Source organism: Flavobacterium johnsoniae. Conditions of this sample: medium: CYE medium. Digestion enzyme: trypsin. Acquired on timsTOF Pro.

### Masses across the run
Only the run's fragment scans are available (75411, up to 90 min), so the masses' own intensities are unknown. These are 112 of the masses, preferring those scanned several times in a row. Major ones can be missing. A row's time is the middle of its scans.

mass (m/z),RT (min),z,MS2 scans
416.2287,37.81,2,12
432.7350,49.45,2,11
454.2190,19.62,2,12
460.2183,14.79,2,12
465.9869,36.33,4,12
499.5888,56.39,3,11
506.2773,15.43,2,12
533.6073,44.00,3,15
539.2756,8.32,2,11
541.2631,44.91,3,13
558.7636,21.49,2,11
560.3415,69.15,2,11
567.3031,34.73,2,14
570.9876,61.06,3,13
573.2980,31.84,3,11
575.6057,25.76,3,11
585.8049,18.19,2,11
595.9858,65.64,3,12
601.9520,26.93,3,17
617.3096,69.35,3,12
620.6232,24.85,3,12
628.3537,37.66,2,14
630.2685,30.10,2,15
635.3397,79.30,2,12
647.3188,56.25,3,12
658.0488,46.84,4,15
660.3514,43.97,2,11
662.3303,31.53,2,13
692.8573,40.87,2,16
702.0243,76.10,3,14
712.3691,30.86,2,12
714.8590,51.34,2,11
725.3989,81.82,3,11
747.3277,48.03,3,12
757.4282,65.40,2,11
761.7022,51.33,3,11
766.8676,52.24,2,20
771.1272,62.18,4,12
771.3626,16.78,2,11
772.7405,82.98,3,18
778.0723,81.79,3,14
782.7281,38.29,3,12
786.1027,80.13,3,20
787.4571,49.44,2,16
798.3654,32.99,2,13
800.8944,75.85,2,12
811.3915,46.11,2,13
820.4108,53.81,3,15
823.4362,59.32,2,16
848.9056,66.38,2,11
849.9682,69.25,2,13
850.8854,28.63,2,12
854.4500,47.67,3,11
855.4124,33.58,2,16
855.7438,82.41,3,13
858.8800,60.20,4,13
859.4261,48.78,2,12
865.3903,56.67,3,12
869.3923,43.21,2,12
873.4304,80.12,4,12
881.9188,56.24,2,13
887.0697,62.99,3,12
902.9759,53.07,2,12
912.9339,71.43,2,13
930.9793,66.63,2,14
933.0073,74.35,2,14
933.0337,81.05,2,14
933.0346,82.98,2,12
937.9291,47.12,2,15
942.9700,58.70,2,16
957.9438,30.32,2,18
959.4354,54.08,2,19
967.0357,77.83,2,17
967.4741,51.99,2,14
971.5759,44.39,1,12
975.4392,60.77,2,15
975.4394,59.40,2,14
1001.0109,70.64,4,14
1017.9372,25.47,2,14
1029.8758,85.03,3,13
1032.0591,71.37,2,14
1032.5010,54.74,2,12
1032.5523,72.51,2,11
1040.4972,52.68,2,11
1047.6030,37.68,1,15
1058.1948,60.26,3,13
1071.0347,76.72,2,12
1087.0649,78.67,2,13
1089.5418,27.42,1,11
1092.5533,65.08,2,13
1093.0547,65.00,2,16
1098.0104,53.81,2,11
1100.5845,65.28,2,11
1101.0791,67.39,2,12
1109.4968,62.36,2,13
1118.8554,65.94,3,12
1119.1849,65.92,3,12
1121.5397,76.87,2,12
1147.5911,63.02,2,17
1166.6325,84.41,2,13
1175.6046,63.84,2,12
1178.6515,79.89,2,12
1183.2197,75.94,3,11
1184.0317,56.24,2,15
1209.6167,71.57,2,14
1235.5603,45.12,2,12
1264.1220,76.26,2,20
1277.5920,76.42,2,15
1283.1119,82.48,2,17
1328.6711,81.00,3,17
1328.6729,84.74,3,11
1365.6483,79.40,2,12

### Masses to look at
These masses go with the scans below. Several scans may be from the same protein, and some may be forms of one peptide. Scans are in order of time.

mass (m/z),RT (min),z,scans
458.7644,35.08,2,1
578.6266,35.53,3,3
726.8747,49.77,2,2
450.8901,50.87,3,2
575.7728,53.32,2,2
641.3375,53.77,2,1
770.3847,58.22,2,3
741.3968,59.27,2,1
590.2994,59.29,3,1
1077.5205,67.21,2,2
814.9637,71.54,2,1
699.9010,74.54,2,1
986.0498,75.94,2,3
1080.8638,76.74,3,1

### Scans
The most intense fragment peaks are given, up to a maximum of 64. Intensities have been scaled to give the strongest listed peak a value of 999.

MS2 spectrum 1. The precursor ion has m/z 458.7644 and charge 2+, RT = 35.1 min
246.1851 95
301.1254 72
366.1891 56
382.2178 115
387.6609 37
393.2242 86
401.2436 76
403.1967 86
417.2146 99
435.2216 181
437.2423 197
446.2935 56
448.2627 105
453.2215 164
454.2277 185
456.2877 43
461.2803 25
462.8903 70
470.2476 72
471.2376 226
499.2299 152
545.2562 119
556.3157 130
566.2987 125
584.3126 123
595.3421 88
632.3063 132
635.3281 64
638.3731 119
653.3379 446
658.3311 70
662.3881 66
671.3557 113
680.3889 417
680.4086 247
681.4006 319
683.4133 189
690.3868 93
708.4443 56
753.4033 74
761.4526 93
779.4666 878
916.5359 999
Ion assignments: 246.1851 (y2+ +VK); 446.2935 (y4+ +IS); 680.3889 (y6+ +FS); 779.4666 (y7+ +V); 471.2376 (b4+); 584.3126 (b5+ +I); 671.3557 (b6+ +S); 662.3881 (y6-H2O+); 761.4526 (y7-H2O+); 366.1891 (b3-H2O+); 453.2215 (b4-H2O+); 566.2987 (b5-H2O+); 653.3379 (b6-H2O+); 435.2216 (internal-FSIS)
Candidates, best first:
* HVFSISVK (0.99)
From: Uncharacterized protein (Fjoh_1765, A5FJ27)

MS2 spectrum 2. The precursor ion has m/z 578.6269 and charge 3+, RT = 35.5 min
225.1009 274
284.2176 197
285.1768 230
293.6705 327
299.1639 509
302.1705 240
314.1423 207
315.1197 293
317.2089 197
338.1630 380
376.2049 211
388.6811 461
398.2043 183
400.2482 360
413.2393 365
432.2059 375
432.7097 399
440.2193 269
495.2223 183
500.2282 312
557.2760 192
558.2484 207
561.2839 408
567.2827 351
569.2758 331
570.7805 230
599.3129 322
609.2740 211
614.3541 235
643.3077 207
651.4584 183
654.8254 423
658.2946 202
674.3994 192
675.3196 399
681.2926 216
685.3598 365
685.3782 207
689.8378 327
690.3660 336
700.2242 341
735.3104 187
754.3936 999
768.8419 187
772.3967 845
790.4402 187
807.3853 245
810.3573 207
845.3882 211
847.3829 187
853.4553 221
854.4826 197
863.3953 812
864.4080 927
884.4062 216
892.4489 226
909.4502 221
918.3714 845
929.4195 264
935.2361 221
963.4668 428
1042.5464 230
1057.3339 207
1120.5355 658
Ion assignments: 561.2839 (y4+); 675.3196 (y5+ +N); 338.1630 (y5++); 388.6811 (y6++ +T); 863.3953 (y7+ +S); 432.2059 (y7++); 1120.5355 (y10+ +ASV); 685.3598 (b6+); 772.3967 (b7+ +S); 658.2946 (y5-NH3+); 845.3882 (y7-H2O+); 754.3936 (b7-H2O+); 853.4553 (b8-H2O+); 432.7097 (y7++ isotope)
Candidates, best first:
* KIDAWASVSTNYNHK (0.99)
From: Uncharacterized protein (Fjoh_1765, A5FJ27)

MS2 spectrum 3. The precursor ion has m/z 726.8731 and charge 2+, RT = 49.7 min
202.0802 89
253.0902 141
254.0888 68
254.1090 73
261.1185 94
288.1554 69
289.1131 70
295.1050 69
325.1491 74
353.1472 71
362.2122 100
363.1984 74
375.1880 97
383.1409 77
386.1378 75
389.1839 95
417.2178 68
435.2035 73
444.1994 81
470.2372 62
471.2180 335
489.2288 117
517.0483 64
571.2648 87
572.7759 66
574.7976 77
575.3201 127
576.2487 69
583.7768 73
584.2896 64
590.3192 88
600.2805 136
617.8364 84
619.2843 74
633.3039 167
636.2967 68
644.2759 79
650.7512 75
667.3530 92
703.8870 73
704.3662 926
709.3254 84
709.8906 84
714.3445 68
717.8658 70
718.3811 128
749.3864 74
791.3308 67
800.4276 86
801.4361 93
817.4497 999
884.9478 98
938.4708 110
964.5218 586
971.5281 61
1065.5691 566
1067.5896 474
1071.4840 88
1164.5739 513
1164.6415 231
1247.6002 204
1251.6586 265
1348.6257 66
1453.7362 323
Ion assignments: 590.3192 (y5+); 704.3662 (y6+ +N); 817.4497 (y7+ +I); 964.5218 (y8+ +F); 1065.5691 (y9+ +T); 1164.6415 (y10+ +V); 1251.6586 (y11+ +S); 202.0802 (b2+ +NS); 289.1131 (b3+ +S); 489.2288 (b5+ +VT); 636.2967 (b6+ +F); 749.3864 (b7+ +I); 800.4276 (y7-NH3+); 617.8364 (y11-NH3++); 471.2180 (b5-H2O+); 619.2843 (b6-NH3+); 261.1185 (a3+); 717.8658 (prec-H2O++); 288.1554 (internal-SVT); 375.1880 (internal-SSVT)
Candidates, best first:
* NSSVTFINTNVTR (0.99)
From: Uncharacterized protein (Fjoh_1765, A5FJ27)

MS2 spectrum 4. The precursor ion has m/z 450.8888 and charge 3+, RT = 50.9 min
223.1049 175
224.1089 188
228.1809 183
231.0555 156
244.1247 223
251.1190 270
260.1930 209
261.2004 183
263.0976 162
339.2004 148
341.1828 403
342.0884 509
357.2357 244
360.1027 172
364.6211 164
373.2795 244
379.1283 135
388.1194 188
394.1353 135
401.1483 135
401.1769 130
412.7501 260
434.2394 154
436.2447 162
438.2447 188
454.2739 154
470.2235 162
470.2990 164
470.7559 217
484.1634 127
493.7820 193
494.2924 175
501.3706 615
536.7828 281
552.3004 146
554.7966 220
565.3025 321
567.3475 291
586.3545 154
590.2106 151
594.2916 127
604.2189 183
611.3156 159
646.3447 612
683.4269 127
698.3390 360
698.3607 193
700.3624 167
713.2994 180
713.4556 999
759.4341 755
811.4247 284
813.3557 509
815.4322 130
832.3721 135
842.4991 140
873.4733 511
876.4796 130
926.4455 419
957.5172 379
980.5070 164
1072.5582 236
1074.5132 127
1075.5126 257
Ion assignments: 260.1930 (y2+ +LK); 373.2795 (y3+ +I); 501.3706 (y4+ +K); 713.4556 (y6+ +PD); 357.2357 (y6++); 842.4991 (y7+ +E); 957.5172 (y8+ +D); 1072.5582 (y9+ +D); 536.7828 (y9++); 394.1353 (b3+ +MFD); 412.7501 (y7-H2O++); 470.7559 (y8-NH3++); 251.1190 (a2+); 341.1828 (internal-PDK); 360.1027 (internal-DDE); 470.2235 (internal-EPDK); 470.2990 (internal-DKIL); 567.3475 (internal-PDKIL)
Candidates, best first:
* MFDDEPDKILK (0.99)
From: Uncharacterized protein (Fjoh_1765, A5FJ27)

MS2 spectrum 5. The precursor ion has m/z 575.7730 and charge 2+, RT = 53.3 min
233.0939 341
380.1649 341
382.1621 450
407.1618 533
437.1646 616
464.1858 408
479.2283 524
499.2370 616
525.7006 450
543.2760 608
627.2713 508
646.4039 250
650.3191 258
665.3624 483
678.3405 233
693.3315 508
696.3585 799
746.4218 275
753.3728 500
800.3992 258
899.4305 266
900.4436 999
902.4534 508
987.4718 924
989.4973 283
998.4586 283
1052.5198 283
Ion assignments: 696.3585 (y6+); 753.3728 (y7+ +G); 900.4436 (y8+ +F); 987.4718 (y9+ +S); 678.3405 (y6-H2O+); 233.0939 (b2-H2O+); 380.1649 (b3-H2O+)
Candidates, best first:
* YSFGSDFVTK (0.90)
From: Uncharacterized protein (Fjoh_1765, A5FJ27)

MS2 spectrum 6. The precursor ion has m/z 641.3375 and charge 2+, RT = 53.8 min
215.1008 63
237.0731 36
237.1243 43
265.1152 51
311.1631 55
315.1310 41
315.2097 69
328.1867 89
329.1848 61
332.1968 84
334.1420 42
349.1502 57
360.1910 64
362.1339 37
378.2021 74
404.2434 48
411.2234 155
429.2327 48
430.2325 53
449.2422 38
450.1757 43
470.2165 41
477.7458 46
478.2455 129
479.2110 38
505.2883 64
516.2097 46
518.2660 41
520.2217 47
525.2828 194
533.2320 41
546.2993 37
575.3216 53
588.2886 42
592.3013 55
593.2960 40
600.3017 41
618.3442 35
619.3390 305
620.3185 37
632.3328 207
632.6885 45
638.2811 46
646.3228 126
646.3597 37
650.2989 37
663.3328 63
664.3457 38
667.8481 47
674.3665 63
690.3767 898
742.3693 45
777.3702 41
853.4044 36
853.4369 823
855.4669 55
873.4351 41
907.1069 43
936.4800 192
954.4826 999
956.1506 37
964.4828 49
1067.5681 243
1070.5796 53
Ion assignments: 404.2434 (y4+); 505.2883 (y5+ +T); 619.3390 (y6+ +N); 690.3767 (y7+ +A); 853.4369 (y8+ +Y); 954.4826 (y9+ +T); 477.7458 (y9++); 1067.5681 (y10+ +I); 215.1008 (b2+ +DV); 328.1867 (b3+ +I); 429.2327 (b4+ +T); 592.3013 (b5+ +Y); 663.3328 (b6+ +A); 777.3702 (b7+ +N); 936.4800 (y9-H2O+); 525.2828 (y10-H2O++); 411.2234 (b4-H2O+); 632.3328 (prec-H2O++); 237.1243 (internal-TY-CO); 265.1152 (internal-TY); 349.1502 (internal-YAN); 360.1910 (internal-ITY-H2O); 378.2021 (internal-ITY)
Candidates, best first:
* DVITYANTLSGK (0.99)
From: Uncharacterized protein (Fjoh_1765, A5FJ27)

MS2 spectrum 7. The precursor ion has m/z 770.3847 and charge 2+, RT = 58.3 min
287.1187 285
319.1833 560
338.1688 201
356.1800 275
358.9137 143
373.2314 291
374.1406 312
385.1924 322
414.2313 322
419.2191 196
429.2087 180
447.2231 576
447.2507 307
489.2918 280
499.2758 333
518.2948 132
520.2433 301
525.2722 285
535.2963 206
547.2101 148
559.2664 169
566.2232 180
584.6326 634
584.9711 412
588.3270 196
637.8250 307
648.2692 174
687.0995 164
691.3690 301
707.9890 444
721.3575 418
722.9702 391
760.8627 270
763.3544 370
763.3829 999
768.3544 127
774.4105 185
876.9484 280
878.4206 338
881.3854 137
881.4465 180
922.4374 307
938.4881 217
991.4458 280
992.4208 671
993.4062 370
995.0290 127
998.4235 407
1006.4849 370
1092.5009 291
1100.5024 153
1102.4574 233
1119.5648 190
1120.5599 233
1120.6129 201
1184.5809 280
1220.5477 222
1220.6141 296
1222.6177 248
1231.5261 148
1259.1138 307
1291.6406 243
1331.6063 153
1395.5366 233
Ion assignments: 763.3829 (y7+); 1006.4849 (y9+ +QD); 1119.5648 (y10+ +I); 1220.6141 (y11+ +T); 1291.6406 (y12+ +A); 878.4206 (b8+); 637.8250 (y12-NH3++); 1120.5599 (y10+ isotope)
Candidates, best first:
* TFATIQDTITGDTR (0.90)
From: Uncharacterized protein (Fjoh_1765, A5FJ27)

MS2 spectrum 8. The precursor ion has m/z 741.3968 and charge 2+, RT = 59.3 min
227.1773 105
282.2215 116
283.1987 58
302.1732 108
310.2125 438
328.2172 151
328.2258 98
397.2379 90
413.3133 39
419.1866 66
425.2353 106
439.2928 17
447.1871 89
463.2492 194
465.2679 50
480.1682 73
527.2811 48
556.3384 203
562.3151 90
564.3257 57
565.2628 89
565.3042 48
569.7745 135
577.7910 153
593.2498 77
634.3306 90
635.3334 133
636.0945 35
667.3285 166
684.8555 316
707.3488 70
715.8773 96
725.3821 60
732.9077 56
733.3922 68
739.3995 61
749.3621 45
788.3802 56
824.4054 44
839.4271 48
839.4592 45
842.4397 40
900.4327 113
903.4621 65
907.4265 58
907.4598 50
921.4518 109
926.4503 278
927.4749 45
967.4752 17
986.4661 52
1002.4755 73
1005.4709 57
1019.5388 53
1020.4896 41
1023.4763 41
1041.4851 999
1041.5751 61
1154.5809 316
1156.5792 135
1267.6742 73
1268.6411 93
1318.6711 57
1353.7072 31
Ion assignments: 463.2492 (y4+); 562.3151 (y5+ +V); 725.3821 (y6+ +Y); 839.4271 (y7+ +N); 926.4503 (y8+ +S); 1041.4851 (y9+ +D); 1154.5809 (y10+ +L); 577.7910 (y10++); 1267.6742 (y11+ +L); 634.3306 (y11++); 684.8555 (y12++ +T); 328.2258 (b3+ +LTL); 556.3384 (b5+ +LD); 1019.5388 (b9+); 1023.4763 (y9-H2O+); 310.2125 (b3-H2O+); 739.3995 (b7-H2O+); 903.4621 (b8-NH3+); 1318.6711 (b12-NH3+); 227.1773 (internal-LL)
Candidates, best first:
* LTLLDSNYVNTTK (0.99)
From: Outer membrane protein TolC (SAMN05444388_101684, A0A1M5H402)

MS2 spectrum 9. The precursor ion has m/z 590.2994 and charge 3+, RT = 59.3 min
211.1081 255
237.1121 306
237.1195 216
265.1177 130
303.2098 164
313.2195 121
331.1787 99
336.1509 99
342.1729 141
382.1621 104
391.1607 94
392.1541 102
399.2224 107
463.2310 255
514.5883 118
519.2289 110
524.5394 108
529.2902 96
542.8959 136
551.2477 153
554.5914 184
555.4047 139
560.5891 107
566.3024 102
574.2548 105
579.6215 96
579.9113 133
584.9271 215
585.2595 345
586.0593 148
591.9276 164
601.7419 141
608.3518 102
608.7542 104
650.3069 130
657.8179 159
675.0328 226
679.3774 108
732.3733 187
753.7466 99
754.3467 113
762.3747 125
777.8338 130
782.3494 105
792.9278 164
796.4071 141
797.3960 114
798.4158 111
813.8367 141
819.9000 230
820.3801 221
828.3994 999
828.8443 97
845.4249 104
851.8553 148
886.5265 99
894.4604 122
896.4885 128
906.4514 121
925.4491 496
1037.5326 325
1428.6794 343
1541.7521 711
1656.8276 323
Ion assignments: 1037.5326 (y9+); 657.8179 (y11++ +NY); 1428.6794 (y12+ +N); 1541.7521 (y13+ +L); 514.5883 (y13+++); 828.3994 (y14++ +N); 732.3733 (b6+); 762.3747 (y13-H2O++); 819.9000 (y14-NH3++); 211.1081 (b2-NH3+); 313.2195 (a3+); 391.1607 (internal-EFN); 392.1541 (internal-NNY)
Candidates, best first:
* INLNNYIEFNKDSGK (0.90)
From: Uncharacterized protein (Fjoh_1765, A5FJ27)

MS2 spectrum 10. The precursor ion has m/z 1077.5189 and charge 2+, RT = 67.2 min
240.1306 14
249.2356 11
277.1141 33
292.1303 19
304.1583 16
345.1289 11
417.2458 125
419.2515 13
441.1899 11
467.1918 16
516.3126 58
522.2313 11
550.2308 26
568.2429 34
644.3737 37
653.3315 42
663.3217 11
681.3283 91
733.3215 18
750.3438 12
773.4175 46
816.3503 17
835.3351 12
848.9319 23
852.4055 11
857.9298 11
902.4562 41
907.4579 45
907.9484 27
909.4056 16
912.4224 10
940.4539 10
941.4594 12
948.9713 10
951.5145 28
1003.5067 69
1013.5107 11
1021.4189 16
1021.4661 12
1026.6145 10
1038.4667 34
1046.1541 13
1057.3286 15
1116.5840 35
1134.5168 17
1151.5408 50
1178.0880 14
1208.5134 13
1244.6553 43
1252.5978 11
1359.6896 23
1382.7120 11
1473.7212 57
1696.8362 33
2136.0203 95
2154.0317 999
Ion assignments: 304.1583 (y2+ +ER); 417.2458 (y3+ +I); 516.3126 (y4+ +V); 644.3737 (y5+ +Q); 773.4175 (y6+ +E); 902.4562 (y7+ +E); 1003.5067 (y8+ +T); 1116.5840 (y9+ +L); 1244.6553 (y10+ +Q); 1359.6896 (y11+ +D); 1473.7212 (y12+ +N); 857.9298 (y14++ +QI); 277.1141 (b2+ +EF); 568.2429 (b4+ +YQ); 681.3283 (b5+ +I); 1038.4667 (b8+ +NDQ); 1151.5408 (b9+ +L); 1252.5978 (b10+ +T); 1696.8362 (y14-H2O+); 848.9319 (y14-H2O++); 550.2308 (b4-H2O+); 663.3217 (b5-H2O+); 1021.4189 (b8-NH3+); 1134.5168 (b9-NH3+); 653.3315 (a5+); 2154.0317 (prec+)
Candidates, best first:
* EFYQINDQLTEEQVIER (0.99)
From: Outer membrane protein TolC (SAMN05444388_101684, A0A1M5H402)

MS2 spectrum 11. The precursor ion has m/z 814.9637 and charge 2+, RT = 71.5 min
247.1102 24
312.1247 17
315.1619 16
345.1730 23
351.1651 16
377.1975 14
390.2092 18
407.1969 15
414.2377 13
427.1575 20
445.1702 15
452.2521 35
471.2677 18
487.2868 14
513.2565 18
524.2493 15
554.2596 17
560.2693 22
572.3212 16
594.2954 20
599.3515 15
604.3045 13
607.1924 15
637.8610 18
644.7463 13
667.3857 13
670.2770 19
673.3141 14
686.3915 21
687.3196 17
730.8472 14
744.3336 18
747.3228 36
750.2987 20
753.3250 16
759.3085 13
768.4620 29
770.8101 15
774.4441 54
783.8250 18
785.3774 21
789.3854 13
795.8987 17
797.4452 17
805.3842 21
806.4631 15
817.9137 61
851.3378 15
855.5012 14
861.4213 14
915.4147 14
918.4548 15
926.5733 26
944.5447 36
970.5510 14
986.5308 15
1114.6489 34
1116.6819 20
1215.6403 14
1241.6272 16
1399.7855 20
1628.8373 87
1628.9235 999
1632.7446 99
Ion assignments: 377.1975 (y3+ +TEK); 774.4441 (y7+); 944.5447 (y9+ +GI); 1114.6489 (y11+ +GI); 1399.7855 (y14+ +N(deam)GL); 345.1730 (b3+ +TKN(deam)); 855.5012 (b9+); 667.3857 (b7-H2O+); 806.4631 (prec-NH3++); 1628.9235 (prec+)
Candidates, best first:
* TKN(deam)GLGIGILNAVTEK (0.60)
* other (0.40)
From: Uncharacterized protein (Fjoh_1765, A5FJ27), if the peptide is right

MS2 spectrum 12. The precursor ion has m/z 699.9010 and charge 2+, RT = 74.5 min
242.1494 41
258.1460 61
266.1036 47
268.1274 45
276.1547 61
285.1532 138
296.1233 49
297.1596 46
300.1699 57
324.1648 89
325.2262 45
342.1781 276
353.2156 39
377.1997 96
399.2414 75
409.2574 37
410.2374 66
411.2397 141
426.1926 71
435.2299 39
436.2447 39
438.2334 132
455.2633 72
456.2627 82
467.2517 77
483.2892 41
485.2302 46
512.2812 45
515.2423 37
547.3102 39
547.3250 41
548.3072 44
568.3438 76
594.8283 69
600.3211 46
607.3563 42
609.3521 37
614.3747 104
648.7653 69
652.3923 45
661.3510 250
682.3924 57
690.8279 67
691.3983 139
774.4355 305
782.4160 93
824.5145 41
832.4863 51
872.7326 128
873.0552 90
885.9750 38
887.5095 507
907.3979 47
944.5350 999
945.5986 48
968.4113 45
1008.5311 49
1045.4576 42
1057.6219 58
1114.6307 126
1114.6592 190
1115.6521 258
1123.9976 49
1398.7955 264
Ion assignments: 276.1547 (y2+ +EK); 377.1997 (y3+ +T); 547.3102 (y5+ +AV); 661.3510 (y6+ +N); 774.4355 (y7+ +L); 887.5095 (y8+ +I); 944.5350 (y9+ +G); 1057.6219 (y10+ +I); 1114.6592 (y11+ +G); 614.3747 (y12++ +L); 285.1532 (b3+ +NGL); 342.1781 (b4+ +G); 455.2633 (b5+ +I); 512.2812 (b6+ +G); 258.1460 (y2-H2O+); 268.1274 (b3-NH3+); 324.1648 (b4-H2O+); 438.2334 (b5-NH3+); 607.3563 (b7-H2O+); 691.3983 (prec-NH3++); 1398.7955 (prec+)
Candidates, best first:
* NGLGIGILNAVTEK (0.99)
From: Uncharacterized protein (Fjoh_1765, A5FJ27)

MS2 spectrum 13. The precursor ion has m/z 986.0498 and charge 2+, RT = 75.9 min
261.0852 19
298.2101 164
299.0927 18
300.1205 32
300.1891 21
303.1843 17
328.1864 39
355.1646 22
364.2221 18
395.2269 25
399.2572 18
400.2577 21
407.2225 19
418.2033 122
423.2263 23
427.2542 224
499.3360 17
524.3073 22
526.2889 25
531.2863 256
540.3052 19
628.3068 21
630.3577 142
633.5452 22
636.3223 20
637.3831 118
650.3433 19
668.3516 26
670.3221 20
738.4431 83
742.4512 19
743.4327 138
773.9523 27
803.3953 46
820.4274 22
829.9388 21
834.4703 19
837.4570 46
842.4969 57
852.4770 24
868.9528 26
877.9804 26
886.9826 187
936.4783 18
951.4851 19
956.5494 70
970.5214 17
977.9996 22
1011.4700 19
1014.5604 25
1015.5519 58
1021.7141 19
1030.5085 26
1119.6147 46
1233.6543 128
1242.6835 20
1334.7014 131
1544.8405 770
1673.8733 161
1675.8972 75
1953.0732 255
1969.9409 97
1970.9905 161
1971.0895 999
Ion assignments: 418.2033 (y3+ +DQR); 531.2863 (y4+ +L); 630.3577 (y5+ +V); 743.4327 (y6+ +L); 842.4969 (y7+ +V); 956.5494 (y8+ +N); 1119.6147 (y9+ +Y); 1233.6543 (y10+ +N); 1334.7014 (y11+ +T); 1544.8405 (y13+ +PL); 1673.8733 (y14+ +E); 837.4570 (y14++); 886.9826 (y15++ +V); 298.2101 (b3+ +VVV); 427.2542 (b4+ +E); 524.3073 (b5+ +P); 637.3831 (b6+ +L); 738.4431 (b7+ +T); 852.4770 (b8+ +N); 1015.5519 (b9+ +Y); 877.9804 (y15-H2O++); 834.4703 (b8-H2O+); 399.2572 (a4+); 1971.0895 (prec+); 328.1864 (internal-VVE)
Candidates, best first:
* VVVEPLTNYNVLVLDQR (0.99)
From: Uncharacterized protein (Fjoh_1765, A5FJ27)

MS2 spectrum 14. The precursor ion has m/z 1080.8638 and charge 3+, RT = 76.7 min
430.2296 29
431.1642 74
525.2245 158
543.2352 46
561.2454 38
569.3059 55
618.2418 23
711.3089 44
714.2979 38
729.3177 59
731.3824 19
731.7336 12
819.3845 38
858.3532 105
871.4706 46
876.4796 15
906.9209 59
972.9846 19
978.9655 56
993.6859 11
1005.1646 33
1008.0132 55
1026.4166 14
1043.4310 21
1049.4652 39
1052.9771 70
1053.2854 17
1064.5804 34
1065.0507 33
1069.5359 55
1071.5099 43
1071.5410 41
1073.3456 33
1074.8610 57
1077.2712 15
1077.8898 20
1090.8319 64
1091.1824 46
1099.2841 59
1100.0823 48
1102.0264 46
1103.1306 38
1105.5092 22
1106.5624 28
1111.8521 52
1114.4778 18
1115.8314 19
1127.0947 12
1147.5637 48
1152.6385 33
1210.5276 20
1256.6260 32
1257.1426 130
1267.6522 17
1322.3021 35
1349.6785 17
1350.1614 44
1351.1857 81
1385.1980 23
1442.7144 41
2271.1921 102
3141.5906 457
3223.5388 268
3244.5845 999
Ion assignments: 430.2296 (y4+); 569.3059 (y11++); 1256.6260 (y24++); 1349.6785 (y25++ +W); 1385.1980 (y26++ +A); 543.2352 (b5+); 729.3177 (b6+ +W); 858.3532 (b7+ +E); 1043.4310 (b9+ +NA); 1114.4778 (b10+ +A); 525.2245 (b5-H2O+); 711.3089 (b6-H2O+); 1026.4166 (b9-NH3+); 1210.5276 (b11-NH3+); 1074.8610 (prec-H2O+++)
Candidates, best first:
* LDENAWENAAIASDFITLEPDNGKPVPEGK (0.90)
From: Uncharacterized protein (Fjoh_1765, A5FJ27)

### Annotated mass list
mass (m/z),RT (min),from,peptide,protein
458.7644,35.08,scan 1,HVFSISVK,Uncharacterized protein (A5FJ27)
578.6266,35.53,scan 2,KIDAWASVSTNYNHK,Uncharacterized protein (A5FJ27)
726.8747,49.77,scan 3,NSSVTFINTNVTR,Uncharacterized protein (A5FJ27)
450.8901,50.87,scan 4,MFDDEPDKILK,Uncharacterized protein (A5FJ27)
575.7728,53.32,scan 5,YSFGSDFVTK,Uncharacterized protein (A5FJ27)
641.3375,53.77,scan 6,DVITYANTLSGK,Uncharacterized protein (A5FJ27)
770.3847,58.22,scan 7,TFATIQDTITGDTR,Uncharacterized protein (A5FJ27)
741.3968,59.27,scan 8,LTLLDSNYVNTTK,Outer membrane protein TolC (A0A1M5H402)
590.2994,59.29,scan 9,INLNNYIEFNKDSGK,Uncharacterized protein (A5FJ27)
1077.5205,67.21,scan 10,EFYQINDQLTEEQVIER,Outer membrane protein TolC (A0A1M5H402)
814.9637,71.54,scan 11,TKN(deam)GLGIGILNAVTEK (uncertain),"Uncharacterized protein (A5FJ27), if the peptide is right"
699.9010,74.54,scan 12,NGLGIGILNAVTEK,Uncharacterized protein (A5FJ27)
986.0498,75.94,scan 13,VVVEPLTNYNVLVLDQR,Uncharacterized protein (A5FJ27)
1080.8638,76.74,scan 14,LDENAWENAAIASDFITLEPDNGKPVPEGK,Uncharacterized protein (A5FJ27)

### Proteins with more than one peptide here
- Scans 1, 2, 3, 4, 5, 6, 7, 9, 12, 13 and 14: 11 peptides of Uncharacterized protein (Fjoh_1765, A5FJ27). These scans cover residues 38-67, 86-96, 357-384, 386-402, 406-418, 476-485, 523-537, 586-600, 673-684 and 785-792 of its 808 residues. Scan 11 may belong here too.
- Scans 8 and 10: 2 peptides of Outer membrane protein TolC (SAMN05444388_101684, A0A1M5H402). These scans cover residues 130-146 and 161-173 of its 444 residues.